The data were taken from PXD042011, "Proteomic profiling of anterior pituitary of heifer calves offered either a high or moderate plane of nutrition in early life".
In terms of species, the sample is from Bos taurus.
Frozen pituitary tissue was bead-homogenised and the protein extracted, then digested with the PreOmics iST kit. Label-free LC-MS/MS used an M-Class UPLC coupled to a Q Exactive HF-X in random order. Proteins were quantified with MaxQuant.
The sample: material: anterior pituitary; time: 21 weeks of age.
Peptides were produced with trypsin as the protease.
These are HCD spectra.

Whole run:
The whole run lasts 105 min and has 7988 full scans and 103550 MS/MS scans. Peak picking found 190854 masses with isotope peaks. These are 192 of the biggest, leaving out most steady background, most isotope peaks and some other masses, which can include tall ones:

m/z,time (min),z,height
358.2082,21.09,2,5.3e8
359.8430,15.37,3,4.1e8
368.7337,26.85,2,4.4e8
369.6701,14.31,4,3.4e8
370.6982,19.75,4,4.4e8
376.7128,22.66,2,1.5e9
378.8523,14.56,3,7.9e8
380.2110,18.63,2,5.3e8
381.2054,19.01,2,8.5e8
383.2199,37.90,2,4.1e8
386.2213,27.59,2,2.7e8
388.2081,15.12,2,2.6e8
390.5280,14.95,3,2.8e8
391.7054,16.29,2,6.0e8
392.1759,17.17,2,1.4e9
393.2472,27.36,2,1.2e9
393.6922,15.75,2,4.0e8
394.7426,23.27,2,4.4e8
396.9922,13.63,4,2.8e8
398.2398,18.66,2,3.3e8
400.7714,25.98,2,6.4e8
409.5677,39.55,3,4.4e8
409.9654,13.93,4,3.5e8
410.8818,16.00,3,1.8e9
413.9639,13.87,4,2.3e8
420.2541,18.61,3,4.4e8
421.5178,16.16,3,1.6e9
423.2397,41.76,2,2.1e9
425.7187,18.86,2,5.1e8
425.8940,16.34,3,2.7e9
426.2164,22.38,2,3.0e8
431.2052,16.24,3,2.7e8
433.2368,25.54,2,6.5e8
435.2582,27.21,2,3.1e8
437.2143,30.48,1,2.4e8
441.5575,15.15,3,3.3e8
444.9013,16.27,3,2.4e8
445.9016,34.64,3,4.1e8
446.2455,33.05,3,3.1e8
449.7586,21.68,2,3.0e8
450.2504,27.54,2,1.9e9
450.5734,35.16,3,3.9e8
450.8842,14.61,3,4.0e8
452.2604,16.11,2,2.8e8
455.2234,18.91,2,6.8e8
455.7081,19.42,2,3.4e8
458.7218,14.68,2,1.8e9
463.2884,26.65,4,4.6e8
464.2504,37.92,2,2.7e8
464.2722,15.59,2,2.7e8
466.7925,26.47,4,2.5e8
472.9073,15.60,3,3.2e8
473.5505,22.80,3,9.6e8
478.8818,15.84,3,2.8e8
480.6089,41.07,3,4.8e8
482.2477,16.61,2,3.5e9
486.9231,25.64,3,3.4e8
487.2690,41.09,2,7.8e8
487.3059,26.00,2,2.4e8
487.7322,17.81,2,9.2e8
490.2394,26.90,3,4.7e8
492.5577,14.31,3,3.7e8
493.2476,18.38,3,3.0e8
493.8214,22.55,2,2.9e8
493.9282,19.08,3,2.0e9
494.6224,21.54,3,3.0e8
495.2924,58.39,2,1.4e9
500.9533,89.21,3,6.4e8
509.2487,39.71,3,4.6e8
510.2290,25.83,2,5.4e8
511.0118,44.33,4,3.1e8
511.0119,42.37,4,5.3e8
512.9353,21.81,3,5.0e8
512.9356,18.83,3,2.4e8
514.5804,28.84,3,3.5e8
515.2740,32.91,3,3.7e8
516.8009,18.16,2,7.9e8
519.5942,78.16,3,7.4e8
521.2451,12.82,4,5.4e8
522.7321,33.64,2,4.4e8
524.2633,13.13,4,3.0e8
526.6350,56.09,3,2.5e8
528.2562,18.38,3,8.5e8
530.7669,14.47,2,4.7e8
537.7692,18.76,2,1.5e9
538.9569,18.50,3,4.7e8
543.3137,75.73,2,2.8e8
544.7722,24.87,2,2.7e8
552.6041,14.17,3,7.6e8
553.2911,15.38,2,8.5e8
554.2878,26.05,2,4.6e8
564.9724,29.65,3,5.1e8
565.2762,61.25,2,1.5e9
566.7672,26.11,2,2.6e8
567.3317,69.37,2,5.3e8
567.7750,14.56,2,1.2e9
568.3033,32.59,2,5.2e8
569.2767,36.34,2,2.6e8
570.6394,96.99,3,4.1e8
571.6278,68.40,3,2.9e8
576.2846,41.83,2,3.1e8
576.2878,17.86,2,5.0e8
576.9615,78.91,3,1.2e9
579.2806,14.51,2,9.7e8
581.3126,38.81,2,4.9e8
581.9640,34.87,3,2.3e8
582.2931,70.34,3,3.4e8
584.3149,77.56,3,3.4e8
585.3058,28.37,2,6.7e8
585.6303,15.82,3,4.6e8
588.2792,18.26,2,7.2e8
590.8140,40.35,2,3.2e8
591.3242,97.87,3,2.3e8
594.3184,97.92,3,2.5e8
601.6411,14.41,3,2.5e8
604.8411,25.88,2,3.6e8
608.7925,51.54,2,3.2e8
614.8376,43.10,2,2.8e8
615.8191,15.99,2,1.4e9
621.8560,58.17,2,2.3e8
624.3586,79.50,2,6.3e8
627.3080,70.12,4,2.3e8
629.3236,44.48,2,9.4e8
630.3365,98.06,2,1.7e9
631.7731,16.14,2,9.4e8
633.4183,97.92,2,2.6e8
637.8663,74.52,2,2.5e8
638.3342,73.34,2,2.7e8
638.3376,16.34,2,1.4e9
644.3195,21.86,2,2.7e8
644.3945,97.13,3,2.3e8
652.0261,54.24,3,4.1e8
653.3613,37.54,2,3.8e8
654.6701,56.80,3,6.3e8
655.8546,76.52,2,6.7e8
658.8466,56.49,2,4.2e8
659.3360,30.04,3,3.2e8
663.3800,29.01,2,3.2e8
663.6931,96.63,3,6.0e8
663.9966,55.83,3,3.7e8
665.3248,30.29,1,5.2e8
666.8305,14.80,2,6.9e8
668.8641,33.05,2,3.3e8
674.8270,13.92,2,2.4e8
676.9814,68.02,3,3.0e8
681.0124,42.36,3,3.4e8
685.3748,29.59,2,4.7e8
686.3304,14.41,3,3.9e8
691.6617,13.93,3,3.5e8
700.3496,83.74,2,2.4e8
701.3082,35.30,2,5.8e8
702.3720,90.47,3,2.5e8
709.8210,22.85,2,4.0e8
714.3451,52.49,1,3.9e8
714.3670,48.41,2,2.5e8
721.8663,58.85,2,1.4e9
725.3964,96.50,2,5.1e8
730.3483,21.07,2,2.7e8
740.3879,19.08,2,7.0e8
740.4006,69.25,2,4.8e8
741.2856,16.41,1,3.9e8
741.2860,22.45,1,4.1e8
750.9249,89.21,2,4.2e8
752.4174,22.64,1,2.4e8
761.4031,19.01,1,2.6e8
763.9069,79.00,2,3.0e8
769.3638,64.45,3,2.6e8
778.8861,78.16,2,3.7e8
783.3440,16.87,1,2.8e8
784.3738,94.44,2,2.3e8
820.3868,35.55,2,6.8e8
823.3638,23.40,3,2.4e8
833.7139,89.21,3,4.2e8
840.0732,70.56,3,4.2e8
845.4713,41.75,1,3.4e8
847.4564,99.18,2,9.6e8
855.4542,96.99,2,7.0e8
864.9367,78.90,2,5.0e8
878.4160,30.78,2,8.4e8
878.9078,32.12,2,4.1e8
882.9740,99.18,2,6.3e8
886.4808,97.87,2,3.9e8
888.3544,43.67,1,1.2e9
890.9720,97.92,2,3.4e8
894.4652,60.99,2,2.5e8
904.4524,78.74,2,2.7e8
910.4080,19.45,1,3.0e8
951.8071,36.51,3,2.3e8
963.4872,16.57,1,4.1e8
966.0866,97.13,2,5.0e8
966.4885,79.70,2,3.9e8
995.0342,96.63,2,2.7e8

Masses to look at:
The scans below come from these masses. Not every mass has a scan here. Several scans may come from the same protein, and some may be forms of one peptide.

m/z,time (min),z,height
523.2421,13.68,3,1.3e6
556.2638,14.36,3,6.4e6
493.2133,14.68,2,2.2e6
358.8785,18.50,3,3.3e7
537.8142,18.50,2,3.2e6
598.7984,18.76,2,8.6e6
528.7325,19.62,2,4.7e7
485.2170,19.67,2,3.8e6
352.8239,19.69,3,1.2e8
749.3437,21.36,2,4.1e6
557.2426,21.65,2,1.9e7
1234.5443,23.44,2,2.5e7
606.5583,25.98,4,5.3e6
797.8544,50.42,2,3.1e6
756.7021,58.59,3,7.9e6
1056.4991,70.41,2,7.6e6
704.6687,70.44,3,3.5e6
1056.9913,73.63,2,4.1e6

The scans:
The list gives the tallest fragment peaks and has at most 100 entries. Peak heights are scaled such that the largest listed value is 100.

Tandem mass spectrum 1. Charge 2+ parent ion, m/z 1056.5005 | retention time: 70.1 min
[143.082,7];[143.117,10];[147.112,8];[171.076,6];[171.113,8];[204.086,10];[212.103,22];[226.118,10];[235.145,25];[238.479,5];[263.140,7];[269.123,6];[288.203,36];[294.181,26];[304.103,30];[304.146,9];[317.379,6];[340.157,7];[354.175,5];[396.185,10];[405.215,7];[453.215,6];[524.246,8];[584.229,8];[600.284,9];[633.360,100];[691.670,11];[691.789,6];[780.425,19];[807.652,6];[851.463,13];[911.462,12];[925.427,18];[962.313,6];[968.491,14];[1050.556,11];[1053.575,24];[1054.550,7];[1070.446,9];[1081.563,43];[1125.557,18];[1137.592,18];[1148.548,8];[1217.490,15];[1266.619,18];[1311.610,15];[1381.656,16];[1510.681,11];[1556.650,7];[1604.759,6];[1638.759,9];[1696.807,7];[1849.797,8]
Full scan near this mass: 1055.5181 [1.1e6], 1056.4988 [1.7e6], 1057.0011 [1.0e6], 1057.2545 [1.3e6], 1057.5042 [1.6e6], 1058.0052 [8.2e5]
What each peak is:
- y1, 147.112
- PN internal, 212.103
- a2, 235.145
- b2, 263.140
- PNG internal, 269.123
- y2, 294.181
- y3-H2O, 405.215
- PNGAED internal, 584.229
- y5, 633.360
- y6, 780.425
- y7, 851.463
- y17++, 925.427
- y9, 1050.556
- y10, 1137.592
- y11, 1266.619
- y12, 1381.656
- y13, 1510.681
- y15, 1638.759
Candidates:
- VYPNGAEDESAQAFPLEFK (firm)

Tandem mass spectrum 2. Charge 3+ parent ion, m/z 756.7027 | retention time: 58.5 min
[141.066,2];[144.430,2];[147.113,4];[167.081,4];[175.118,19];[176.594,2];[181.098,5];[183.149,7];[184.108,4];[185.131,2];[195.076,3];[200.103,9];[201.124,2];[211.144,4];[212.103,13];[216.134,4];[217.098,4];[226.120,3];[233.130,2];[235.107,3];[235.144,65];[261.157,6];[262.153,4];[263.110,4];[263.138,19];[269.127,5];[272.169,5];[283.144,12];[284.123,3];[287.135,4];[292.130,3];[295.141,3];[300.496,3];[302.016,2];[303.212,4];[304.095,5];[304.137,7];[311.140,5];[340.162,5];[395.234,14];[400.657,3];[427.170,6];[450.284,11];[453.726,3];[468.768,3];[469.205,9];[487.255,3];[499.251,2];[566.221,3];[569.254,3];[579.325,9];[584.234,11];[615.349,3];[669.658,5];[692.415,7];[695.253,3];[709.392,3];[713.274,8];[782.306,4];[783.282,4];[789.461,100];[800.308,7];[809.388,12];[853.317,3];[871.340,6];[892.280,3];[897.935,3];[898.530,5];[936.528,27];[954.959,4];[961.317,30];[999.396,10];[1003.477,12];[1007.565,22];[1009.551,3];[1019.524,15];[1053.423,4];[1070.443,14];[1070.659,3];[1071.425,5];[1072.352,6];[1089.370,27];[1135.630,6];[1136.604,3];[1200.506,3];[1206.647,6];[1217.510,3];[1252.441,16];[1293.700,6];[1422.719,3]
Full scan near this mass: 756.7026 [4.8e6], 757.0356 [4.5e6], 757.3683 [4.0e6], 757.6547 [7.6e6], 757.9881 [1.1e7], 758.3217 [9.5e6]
Against scan 1, this peptide measures about 156.10 Da heavier. Recurring here: that scan's b2. Moved by the same mass: that scan's y1 to 303.212 (y2 here), y2 to 450.284 (y3 here), y5 to 789.461 (y6 here), y6 to 936.528 (y7 here), y7 to 1007.565 (y8 here).
What each peak is:
- y1, 175.118
- PL-CO internal, 183.149
- PN-CO internal, 184.108
- AQ internal, 200.103
- PL internal, 211.144
- PN internal, 212.103
- a2, 235.144
- b2, 263.138
- SAQ internal, 287.135
- y2, 303.212
- PNGA internal, 340.162
- y6++, 395.234
- y3, 450.284
- y7++, 468.768
- PNGAE internal, 469.205
- FPLE internal, 487.255
- y4, 579.325
- PNGAED internal, 584.234
- PLEFK internal, 615.349
- y5, 692.415
- y6, 789.461
- y16++, 897.935
- y7, 936.528
- y17++, 954.959
- y18++, 1003.477
- y8, 1007.565
- y9, 1135.630
- y10, 1206.647
- y11, 1293.700
- y12, 1422.719
Candidates:
- VYPNGAEDESAQAFPLEFKR (firm)

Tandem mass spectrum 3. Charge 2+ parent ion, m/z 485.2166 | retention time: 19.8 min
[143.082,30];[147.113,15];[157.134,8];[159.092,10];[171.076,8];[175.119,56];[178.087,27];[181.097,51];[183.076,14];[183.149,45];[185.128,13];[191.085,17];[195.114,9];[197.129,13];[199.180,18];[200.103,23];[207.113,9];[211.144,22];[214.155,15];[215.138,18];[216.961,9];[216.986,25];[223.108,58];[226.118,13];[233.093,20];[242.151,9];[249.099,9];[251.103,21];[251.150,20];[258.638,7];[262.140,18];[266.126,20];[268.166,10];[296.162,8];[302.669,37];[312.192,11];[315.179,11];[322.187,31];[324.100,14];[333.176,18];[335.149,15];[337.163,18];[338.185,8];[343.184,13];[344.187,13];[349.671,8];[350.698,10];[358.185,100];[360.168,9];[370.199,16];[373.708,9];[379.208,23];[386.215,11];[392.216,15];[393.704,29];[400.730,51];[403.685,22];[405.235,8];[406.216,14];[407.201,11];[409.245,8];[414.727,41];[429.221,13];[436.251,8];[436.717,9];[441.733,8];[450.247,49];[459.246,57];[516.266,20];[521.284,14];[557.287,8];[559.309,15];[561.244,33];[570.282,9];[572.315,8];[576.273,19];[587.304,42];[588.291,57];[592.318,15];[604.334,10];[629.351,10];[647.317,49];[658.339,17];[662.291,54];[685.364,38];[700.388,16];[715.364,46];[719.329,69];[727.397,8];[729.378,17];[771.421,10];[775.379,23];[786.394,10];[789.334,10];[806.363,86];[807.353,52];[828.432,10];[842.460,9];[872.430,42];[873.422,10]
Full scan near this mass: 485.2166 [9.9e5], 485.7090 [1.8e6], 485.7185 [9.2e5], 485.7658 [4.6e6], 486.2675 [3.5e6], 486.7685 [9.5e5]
What each peak is:
- y1, 175.119
- a2, 223.108
- b2-H2O, 233.093
- b2, 251.103
- y2, 322.187
- y5++, 360.168
- y6++, 403.685
- y3, 459.246
- y4-H2O, 570.282
- y4, 588.291
- y5, 719.329
- y6-NH3, 789.334
- y6, 806.363
Candidates:
- YSMEHFR (firm)

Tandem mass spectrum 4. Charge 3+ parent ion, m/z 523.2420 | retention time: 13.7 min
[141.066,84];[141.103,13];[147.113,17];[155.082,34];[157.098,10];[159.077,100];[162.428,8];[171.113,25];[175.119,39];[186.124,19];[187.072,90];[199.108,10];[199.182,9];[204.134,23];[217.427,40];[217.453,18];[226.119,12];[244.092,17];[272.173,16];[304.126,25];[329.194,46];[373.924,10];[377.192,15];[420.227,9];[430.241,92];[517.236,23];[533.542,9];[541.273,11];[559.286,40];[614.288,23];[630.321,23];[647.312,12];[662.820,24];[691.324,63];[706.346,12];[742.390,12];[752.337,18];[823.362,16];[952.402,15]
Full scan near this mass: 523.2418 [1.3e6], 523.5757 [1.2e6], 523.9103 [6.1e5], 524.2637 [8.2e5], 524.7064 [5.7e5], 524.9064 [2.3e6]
What each peak is:
- GP internal, 155.082
- a2, 159.077
- y1, 175.119
- b2, 187.072
- b3, 244.092
- y2, 272.173
- y3, 329.194
- y4, 430.241
- precursor-H2O+++, 517.236
- y5-H2O, 541.273
- y5, 559.286
- y12++, 614.288
- y6, 630.321
- y13++, 662.820
- y14++, 691.324
- b9, 823.362
Candidates:
- GEGPGPRGDDAETGPR (firm)

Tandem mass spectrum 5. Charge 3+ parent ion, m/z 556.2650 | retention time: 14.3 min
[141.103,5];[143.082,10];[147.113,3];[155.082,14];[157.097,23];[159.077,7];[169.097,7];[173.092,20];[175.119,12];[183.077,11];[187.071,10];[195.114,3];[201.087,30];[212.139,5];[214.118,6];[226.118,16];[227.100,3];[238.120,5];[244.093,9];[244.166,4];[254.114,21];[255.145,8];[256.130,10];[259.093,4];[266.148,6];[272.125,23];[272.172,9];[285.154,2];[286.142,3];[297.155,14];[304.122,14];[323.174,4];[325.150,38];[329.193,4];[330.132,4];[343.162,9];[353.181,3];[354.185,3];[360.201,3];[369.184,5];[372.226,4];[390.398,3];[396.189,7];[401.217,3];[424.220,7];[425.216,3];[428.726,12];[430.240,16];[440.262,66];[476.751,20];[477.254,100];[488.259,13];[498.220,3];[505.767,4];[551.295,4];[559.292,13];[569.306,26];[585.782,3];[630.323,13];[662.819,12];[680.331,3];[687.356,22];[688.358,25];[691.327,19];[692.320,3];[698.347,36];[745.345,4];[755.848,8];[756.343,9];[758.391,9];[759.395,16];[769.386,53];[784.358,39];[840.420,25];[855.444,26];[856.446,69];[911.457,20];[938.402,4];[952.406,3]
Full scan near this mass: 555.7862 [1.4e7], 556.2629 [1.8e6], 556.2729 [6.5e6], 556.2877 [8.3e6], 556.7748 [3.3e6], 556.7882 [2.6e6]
Compared with scan 4, the neutral mass is about 99.07 Da heavier. The peaks in common include scan 4's y1, y2, y3, y4, y5, y6, y13++ and y14++. Moved by the same mass: scan 4's b2 to 286.142 (b3 here), b3 to 343.162 (b4 here).
What each peak is:
- b2, 157.097
- y1, 175.119
- TGP-H2O internal, 238.120
- GEG internal, 244.093
- y2-NH3, 255.145
- TGP internal, 256.130
- y2, 272.172
- b3, 286.142
- b4-H2O, 325.150
- y3, 329.193
- b4, 343.162
- y4, 430.240
- y5, 559.292
- y11++, 585.782
- y6, 630.323
- y13++, 662.819
- y14++, 691.327
- y7, 745.345
- y15++, 755.848
- y15++ iso1, 756.343
- y16++, 784.358
Candidates:
- VGEGPGPRGDDAETGPR (firm)

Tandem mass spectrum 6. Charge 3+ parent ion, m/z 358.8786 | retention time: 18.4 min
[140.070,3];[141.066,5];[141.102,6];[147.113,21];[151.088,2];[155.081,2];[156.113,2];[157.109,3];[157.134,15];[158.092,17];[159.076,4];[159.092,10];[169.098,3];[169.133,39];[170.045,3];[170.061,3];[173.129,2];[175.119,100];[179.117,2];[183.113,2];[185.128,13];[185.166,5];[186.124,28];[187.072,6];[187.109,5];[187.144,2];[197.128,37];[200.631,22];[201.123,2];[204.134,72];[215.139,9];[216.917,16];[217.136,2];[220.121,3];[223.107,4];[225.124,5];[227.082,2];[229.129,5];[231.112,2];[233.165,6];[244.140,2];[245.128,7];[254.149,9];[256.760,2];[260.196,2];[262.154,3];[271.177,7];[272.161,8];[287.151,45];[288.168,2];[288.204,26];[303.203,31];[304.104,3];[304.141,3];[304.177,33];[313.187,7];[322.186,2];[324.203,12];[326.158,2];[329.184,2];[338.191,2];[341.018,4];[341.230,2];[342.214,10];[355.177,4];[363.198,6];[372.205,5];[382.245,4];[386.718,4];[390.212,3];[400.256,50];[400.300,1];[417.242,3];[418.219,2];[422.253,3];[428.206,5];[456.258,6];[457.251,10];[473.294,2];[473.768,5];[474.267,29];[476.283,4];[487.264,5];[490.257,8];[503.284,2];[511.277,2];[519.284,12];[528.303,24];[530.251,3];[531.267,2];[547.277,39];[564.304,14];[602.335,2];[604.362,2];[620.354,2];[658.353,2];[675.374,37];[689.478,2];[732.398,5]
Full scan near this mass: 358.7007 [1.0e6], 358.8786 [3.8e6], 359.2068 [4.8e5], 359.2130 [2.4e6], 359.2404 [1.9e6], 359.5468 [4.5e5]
What each peak is:
- y1, 147.113
- W immonium, 159.092
- y2-H2O, 186.124
- y2-NH3, 187.109
- y4++, 200.631
- y2, 204.134
- PVG internal, 254.149
- b2-NH3, 287.151
- y3, 303.203
- b2, 304.177
- b5-H2O++, 329.184
- b5++, 338.191
- WGK internal, 372.205
- y4-H2O, 382.245
- b6++, 386.718
- y4, 400.256
- b3, 490.257
- a4, 519.284
- RWGK internal, 528.303
- b4-NH3, 530.251
- b4, 547.277
- b5-NH3, 658.353
- b5, 675.374
Candidates:
- FRWGKPVGK (firm)

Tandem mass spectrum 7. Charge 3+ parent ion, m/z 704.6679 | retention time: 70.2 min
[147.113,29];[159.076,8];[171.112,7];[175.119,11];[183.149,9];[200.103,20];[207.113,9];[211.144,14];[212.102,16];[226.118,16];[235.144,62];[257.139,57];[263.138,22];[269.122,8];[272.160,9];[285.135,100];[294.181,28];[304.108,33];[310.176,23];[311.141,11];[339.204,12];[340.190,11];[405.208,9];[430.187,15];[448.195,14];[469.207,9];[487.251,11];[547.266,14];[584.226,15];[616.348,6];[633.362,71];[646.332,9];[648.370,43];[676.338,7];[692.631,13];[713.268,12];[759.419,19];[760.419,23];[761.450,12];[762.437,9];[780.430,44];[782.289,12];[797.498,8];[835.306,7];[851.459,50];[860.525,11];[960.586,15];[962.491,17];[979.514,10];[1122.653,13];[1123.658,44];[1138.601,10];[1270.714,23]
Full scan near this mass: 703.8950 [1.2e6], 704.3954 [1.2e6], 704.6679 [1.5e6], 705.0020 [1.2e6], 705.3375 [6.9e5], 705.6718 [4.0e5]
The same neutral mass as scan 1, at another charge and at about the same time. The peaks in common include scan 1's b2, y1, y2, y5, y6 and y7.
What each peak is:
- y1, 147.113
- a2, 235.144
- b2, 263.138
- PNG internal, 269.122
- y2, 294.181
- y3-H2O, 405.208
- PNGAE internal, 469.207
- FPLE internal, 487.251
- PNGAED internal, 584.226
- y5, 633.362
- y6, 780.430
- y7, 851.459
- y8-NH3, 962.491
- y8, 979.514
Candidates:
- VYPNGAEDESAQAFPLEFK (good)
Probable second peptide in the scan: HFYVVIPQIYK [z=2] - b2 285.135, y2 310.176, b3 448.195, b4 547.266, b5 646.332, y5 648.370, b6 759.419, y6 761.450, y7 860.525, y9 1122.653

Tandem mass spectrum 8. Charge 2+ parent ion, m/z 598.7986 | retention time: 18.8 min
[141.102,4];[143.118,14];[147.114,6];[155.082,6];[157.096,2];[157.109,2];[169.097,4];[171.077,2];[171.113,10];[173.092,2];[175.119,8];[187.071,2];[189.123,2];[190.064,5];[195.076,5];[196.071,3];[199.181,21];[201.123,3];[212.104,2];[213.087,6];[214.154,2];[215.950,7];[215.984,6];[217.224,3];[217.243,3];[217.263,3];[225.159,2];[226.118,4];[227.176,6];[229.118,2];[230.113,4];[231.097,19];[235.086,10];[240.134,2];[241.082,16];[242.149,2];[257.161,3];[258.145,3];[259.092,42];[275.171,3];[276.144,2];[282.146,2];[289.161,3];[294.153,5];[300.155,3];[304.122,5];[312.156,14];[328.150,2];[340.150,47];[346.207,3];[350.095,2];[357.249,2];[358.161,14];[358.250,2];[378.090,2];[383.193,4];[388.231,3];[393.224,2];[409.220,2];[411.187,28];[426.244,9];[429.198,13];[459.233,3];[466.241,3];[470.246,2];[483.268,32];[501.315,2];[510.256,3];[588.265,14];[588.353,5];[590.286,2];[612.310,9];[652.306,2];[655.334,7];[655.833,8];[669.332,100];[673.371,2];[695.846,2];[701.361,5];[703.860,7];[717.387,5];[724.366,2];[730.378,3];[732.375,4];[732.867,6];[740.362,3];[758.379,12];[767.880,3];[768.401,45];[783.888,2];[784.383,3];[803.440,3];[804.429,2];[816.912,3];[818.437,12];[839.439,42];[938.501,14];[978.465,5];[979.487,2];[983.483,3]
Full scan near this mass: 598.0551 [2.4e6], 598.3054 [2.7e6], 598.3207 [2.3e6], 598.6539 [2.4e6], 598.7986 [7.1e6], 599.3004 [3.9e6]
What each peak is:
- VA-CO internal, 143.118
- GP internal, 155.082
- VG internal, 157.096
- y1-H2O, 157.109
- VA internal, 171.113
- y1, 175.119
- GE internal, 187.071
- EV-CO internal, 201.123
- GPG internal, 212.104
- EV internal, 229.118
- a2, 231.097
- b2-H2O, 241.082
- b2, 259.092
- EVA-H2O internal, 282.146
- EVA internal, 300.155
- b3-H2O, 340.150
- b3, 358.161
- y4-NH3, 409.220
- b4-H2O, 411.187
- y4, 426.244
- b4, 429.198
- y5-NH3, 466.241
- y5, 483.268
- b5-H2O, 510.256
- precursor-NH3++, 590.286
- y6, 612.310
- y7-NH3, 652.306
- y7, 669.332
- y8, 768.401
- y9, 839.439
- y10, 938.501
Candidates:
- EEVAVGEGPGPR (firm)

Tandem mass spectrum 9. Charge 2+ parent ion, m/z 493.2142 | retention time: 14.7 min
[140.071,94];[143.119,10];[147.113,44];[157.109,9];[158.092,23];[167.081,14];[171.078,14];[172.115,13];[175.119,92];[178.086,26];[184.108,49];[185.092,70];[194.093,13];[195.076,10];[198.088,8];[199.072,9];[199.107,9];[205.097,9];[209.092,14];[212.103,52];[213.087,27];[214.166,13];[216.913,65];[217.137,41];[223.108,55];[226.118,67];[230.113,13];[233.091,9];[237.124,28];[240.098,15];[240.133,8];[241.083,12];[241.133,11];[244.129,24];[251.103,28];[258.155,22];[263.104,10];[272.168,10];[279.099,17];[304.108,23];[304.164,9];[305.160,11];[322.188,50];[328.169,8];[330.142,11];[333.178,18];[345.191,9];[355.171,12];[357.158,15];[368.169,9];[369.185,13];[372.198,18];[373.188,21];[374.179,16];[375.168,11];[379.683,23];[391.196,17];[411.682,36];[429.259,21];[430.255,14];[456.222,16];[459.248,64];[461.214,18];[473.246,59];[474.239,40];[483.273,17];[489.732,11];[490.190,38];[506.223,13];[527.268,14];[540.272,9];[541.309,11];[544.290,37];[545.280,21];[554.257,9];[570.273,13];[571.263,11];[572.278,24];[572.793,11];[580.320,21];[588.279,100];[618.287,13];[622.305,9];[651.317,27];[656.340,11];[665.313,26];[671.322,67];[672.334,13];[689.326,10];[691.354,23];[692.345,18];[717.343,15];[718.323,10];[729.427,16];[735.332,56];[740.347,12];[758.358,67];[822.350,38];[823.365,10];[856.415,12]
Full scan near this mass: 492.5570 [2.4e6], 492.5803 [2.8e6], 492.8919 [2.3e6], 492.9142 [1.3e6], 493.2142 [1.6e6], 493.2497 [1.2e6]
Against scan 3, this peptide measures about 16.00 Da heavier. Shared peaks include scan 3's b2, y1, y2 and y3. Shifted by that mass, divided by the ion's charge: scan 3's y5 to 735.332, y5++ to 368.169, y6 to 822.350, y6++ to 411.682.
What each peak is:
- y1-H2O, 157.109
- y1-NH3, 158.092
- y1, 175.119
- a2, 223.108
- b2-H2O, 233.091
- b2, 251.103
- y2-NH3, 305.160
- y2, 322.188
- y5++, 368.169
- y6-CH4SO++, 379.683
- y6++, 411.682
- y3, 459.248
- precursor-CH4SO++, 461.214
- y4-H2O, 570.273
- y4-NH3, 571.263
- y5, 735.332
- y6-CH4SO, 758.358
- y6, 822.350
Candidates:
- YSM(ox)EHFR (firm)

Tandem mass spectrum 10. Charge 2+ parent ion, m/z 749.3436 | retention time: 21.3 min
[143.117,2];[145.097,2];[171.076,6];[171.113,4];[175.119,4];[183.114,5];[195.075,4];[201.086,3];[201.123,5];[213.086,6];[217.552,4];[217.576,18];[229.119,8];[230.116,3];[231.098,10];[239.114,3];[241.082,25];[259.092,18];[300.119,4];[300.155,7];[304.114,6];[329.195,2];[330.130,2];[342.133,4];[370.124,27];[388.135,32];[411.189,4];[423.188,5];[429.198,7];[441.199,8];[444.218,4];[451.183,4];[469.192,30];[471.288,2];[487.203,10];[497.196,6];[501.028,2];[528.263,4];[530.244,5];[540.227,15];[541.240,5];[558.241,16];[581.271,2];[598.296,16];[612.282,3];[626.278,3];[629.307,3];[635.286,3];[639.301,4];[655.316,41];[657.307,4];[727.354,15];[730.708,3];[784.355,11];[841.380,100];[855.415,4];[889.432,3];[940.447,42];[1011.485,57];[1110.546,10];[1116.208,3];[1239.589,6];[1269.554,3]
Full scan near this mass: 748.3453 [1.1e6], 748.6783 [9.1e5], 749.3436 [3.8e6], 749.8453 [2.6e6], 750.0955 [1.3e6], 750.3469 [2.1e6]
Against scan 8, this peptide measures about 301.09 Da heavier. The peaks in common include that scan's b2. Shifted by that mass: that scan's y5 to 784.355 (y8 here), y10 to 1239.589 (y13 here).
What each peak is:
- VA-CO internal, 143.117
- VA internal, 171.113
- EV-CO internal, 201.123
- EV internal, 229.119
- a2, 231.098
- b2-H2O, 241.082
- b2, 259.092
- EVA internal, 300.155
- b3-H2O, 370.124
- b3, 388.135
- EEVA internal, 429.198
- y4, 444.218
- b4-H2O, 469.192
- b4, 487.203
- a5, 530.244
- b5-H2O, 540.227
- b5, 558.241
- y6-NH3, 581.271
- y6, 598.296
- b6-H2O, 639.301
- y7, 655.316
- b6, 657.307
- y8, 784.355
- y9, 841.380
- y10, 940.447
- y11, 1011.485
- y12, 1110.546
- y13, 1239.589
Candidates:
- EEEVAVGEGPGPRGD (firm)

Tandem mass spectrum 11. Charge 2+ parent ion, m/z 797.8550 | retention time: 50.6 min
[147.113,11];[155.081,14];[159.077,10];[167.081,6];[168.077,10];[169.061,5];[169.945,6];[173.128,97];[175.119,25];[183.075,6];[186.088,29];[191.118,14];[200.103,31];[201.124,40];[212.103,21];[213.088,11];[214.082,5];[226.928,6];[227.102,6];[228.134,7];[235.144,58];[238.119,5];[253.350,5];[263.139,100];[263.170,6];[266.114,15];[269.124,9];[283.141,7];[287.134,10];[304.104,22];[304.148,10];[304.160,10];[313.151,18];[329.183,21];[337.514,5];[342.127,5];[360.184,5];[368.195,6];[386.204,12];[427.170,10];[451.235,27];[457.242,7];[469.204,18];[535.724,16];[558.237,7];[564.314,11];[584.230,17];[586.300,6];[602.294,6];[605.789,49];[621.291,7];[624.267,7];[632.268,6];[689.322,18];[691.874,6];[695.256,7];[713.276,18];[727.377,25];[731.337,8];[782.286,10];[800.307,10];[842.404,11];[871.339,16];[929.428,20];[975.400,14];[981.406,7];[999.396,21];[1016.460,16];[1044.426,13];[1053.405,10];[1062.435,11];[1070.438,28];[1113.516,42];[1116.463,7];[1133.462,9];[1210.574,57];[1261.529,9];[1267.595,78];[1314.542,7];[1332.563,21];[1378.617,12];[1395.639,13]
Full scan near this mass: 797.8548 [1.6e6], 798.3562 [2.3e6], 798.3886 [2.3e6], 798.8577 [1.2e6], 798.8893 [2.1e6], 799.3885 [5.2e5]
What each peak is:
- a2, 235.144
- b2, 263.139
- b6, 602.294
- b7, 731.337
- b9, 975.400
- b10-H2O, 1044.426
- b10, 1062.435
- b11-NH3, 1116.463
- b11, 1133.462
- b12, 1261.529
- b13-H2O, 1314.542
- b13, 1332.563
Candidates:
- VYPNGAEDESAQAFP (firm)

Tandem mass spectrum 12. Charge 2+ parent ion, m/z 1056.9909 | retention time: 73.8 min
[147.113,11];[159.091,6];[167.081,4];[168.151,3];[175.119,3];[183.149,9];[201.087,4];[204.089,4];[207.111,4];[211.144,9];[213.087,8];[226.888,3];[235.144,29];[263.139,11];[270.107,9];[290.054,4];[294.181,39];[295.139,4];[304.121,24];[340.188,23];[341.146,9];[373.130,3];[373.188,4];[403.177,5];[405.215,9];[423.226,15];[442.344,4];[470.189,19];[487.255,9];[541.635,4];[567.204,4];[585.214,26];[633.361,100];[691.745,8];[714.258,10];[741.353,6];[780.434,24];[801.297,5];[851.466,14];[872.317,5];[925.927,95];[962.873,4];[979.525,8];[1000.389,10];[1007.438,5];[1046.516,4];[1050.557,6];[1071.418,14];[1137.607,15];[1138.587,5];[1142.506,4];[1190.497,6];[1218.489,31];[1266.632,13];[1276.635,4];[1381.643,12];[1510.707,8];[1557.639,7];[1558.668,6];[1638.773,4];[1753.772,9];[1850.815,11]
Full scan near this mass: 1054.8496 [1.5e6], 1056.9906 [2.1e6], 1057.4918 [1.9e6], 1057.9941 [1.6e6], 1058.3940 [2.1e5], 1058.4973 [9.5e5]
Relative to scan 1, the neutral mass is about 0.98 Da heavier. The peaks in common include that scan's y6, y7, y9, y10, y11, y12, y13 and y15. Shifted by that mass, divided by the ion's charge: scan 1's y17++ to 925.927.
What each peak is:
- y1, 147.113
- PL-CO internal, 183.149
- AE internal, 201.087
- PL internal, 211.144
- PN(deam) internal, 213.087
- a2, 235.144
- b2, 263.139
- PN(deam)G internal, 270.107
- y2, 294.181
- PLE internal, 340.188
- PN(deam)GA internal, 341.146
- y3-H2O, 405.215
- y3, 423.226
- PN(deam)GAE internal, 470.189
- FPLE internal, 487.255
- PN(deam)GAED internal, 585.214
- y5, 633.361
- y6, 780.434
- y7, 851.466
- y17++, 925.927
- y8, 979.525
- y18++, 1007.438
- y9, 1050.557
- y10, 1137.607
- y11, 1266.632
- y12, 1381.643
- y13, 1510.707
- y15, 1638.773
- y16, 1753.772
- y17, 1850.815
Candidates:
- VYPN(deam)GAEDESAQAFPLEFK (firm)

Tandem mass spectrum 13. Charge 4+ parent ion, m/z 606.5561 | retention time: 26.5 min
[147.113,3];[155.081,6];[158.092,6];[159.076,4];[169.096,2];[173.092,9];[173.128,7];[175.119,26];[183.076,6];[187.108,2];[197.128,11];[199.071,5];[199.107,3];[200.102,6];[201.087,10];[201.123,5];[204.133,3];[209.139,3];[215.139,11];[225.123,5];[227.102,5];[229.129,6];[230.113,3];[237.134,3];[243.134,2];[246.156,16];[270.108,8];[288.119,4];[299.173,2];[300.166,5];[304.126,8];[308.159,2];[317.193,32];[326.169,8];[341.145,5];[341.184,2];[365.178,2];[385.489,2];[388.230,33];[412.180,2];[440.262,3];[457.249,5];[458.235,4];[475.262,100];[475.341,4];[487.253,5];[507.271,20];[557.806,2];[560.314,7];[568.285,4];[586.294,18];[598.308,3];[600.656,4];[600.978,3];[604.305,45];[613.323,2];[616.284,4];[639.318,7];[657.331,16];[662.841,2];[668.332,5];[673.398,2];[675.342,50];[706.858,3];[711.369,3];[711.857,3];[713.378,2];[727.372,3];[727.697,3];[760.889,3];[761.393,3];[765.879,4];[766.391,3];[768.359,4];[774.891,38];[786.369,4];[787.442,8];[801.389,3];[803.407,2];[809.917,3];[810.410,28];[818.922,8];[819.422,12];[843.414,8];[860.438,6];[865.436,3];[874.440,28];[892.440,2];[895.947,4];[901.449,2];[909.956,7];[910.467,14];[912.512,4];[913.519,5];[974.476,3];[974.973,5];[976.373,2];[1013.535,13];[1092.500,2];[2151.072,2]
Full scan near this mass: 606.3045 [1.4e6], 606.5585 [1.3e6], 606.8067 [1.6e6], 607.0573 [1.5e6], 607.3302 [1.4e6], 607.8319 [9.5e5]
What each peak is:
- GP internal, 155.081
- y1-NH3, 158.092
- TG internal, 159.076
- EA-CO internal, 173.092
- y1, 175.119
- Q(-nh3)A internal, 183.076
- PE-CO internal, 199.107
- AQ internal, 200.102
- EA internal, 201.087
- a2, 215.139
- b2-H2O, 225.123
- PE internal, 227.102
- y2-NH3, 229.129
- SAA internal, 230.113
- b2, 243.134
- y2, 246.156
- TGE-H2O internal, 270.108
- TGE internal, 288.119
- y3-NH3, 300.166
- y3, 317.193
- b3-H2O, 326.169
- y4, 388.230
- y5-H2O, 457.249
- y5-NH3, 458.235
- y5, 475.262
- y6-H2O, 586.294
- y6, 604.305
- y13++, 657.331
- b6-H2O, 668.332
- y7, 675.342
- y21+++, 727.697
- y8-NH3, 786.369
- y8, 803.407
- y9, 874.440
- b17-H2O++, 901.449
- b18++, 974.973
Candidates:
- ELTGERLEQ(-nh3)ARGPEAQAESAAAR (speculative)
- ELTGERLEQARGPEAQ(-nh3)AESAAAR (speculative)

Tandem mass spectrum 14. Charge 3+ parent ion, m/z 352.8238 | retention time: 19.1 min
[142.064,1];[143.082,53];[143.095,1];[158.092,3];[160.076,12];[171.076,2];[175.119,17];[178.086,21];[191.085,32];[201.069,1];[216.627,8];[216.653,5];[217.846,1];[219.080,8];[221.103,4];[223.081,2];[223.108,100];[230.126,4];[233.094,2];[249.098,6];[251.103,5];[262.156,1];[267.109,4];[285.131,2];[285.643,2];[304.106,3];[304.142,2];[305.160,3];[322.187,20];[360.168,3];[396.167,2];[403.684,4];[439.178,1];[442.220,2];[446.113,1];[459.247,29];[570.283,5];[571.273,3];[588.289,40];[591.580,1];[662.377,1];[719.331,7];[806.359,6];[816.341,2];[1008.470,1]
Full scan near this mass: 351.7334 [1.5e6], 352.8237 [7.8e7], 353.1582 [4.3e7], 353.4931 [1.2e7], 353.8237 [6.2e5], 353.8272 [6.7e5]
Against scan 3, this peptide measures about 87.03 Da heavier. The two peak together, so the shorter may have broken off the longer in the ion source. Recurring here: that scan's y1, y2, y3, y4, y5, y5++, y6 and y6++.
What each peak is:
- y1-NH3, 158.092
- y1, 175.119
- SM-CO internal, 191.085
- SM-H2O internal, 201.069
- SM internal, 219.080
- a2, 223.108
- y3++, 230.126
- b2-H2O, 233.094
- EH-H2O internal, 249.098
- b2, 251.103
- EH internal, 267.109
- y4-H2O++, 285.643
- y2-NH3, 305.160
- y2, 322.187
- y5++, 360.168
- y6++, 403.684
- y3-NH3, 442.220
- y3, 459.247
- y4-H2O, 570.283
- y4, 588.289
- y5, 719.331
- y6, 806.359
Candidates:
- SYSMEHFR (firm)

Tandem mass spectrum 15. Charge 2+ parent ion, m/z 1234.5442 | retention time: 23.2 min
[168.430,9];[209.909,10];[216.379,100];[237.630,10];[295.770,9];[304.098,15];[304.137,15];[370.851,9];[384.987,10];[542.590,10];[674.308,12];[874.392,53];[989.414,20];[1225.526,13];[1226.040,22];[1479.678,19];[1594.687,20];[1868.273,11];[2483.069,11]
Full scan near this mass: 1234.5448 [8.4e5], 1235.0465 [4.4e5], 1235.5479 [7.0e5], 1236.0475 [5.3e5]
What each peak is:
- y6, 674.308
- y8, 874.392
- y9, 989.414
- precursor-H2O++, 1225.526
- precursor-NH3++, 1226.040
- b15, 1479.678
- b16, 1594.687
Candidates:
- EEEVAVGEGPGPRGDDAETGPRED (tentative)

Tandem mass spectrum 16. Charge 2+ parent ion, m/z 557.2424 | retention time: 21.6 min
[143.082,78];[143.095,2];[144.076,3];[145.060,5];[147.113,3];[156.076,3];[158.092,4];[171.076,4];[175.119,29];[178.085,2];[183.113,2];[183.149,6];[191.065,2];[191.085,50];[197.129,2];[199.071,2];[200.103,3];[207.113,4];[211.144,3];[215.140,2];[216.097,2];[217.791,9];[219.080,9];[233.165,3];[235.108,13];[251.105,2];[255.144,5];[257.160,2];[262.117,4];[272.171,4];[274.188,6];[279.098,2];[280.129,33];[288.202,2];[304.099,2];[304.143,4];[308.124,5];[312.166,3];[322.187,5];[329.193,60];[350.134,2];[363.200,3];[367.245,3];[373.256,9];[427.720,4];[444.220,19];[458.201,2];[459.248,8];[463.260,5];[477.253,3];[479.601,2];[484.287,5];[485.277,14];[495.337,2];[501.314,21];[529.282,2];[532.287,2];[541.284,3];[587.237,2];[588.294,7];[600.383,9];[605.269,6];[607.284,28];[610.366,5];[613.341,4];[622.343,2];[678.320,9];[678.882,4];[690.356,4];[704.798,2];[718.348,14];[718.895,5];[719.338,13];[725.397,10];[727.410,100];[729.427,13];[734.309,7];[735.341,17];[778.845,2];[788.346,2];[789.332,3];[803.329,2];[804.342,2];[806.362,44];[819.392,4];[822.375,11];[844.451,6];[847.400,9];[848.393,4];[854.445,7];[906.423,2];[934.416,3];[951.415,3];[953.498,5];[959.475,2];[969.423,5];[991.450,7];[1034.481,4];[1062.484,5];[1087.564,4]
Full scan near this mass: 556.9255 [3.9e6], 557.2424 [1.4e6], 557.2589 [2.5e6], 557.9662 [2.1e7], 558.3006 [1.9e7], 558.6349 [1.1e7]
Compared with scan 14, this peptide measures about 57.02 Da heavier. The peaks in common include that scan's y1, y2, y3, y4, y5 and y6. Moved by the same mass: that scan's b2 to 308.124.
What each peak is:
- b1, 145.060
- y1-NH3, 158.092
- y1, 175.119
- a2, 280.129
- b2, 308.124
- y2, 322.187
- y3, 459.248
- y4, 588.294
- y5, 719.338
- y6-H2O, 788.346
- y6-NH3, 789.332
- y6, 806.362
- y7-H2O, 951.415
- y7, 969.423
Candidates:
- (cam)-SYSMEHFR (fair)

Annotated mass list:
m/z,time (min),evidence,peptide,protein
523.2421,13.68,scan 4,GEGPGPRGDDAETGPR,POMC
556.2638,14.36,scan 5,VGEGPGPRGDDAETGPR,POMC
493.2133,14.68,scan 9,YSM(ox)EHFR,POMC
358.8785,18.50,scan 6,FRWGKPVGK,POMC
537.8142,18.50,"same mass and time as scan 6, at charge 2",FRWGKPVGK,POMC
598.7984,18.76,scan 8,EEVAVGEGPGPR,POMC
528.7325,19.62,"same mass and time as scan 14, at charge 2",SYSMEHFR,POMC
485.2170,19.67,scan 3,YSMEHFR,POMC
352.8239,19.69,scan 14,SYSMEHFR,POMC
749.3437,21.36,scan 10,EEEVAVGEGPGPRGD,POMC
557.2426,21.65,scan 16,(cam)-SYSMEHFR (uncertain),"POMC, if the peptide is right"
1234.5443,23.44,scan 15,EEEVAVGEGPGPRGDDAETGPRED (uncertain),"POMC, if the peptide is right"
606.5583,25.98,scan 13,ELTGERLEQ(-nh3)ARGPEAQAESAAAR (only a guess),"POMC, if the peptide is right"
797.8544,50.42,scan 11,VYPNGAEDESAQAFP,POMC
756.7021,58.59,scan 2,VYPNGAEDESAQAFPLEFKR,POMC
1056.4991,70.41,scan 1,VYPNGAEDESAQAFPLEFK,POMC
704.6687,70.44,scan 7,VYPNGAEDESAQAFPLEFK,POMC
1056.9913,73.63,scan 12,VYPN(deam)GAEDESAQAFPLEFK,POMC

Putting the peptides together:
- Scans 1, 2, 3, 4, 5, 6, 7, 8, 9, 10, 11, 12 and 14: 10 peptides of Pro-opiomelanocortin (POMC, P01190). These scans cover residues 106-127, 132-146 and 153-172 of its 265 residues. Scans 13, 15 and 16 may belong here too.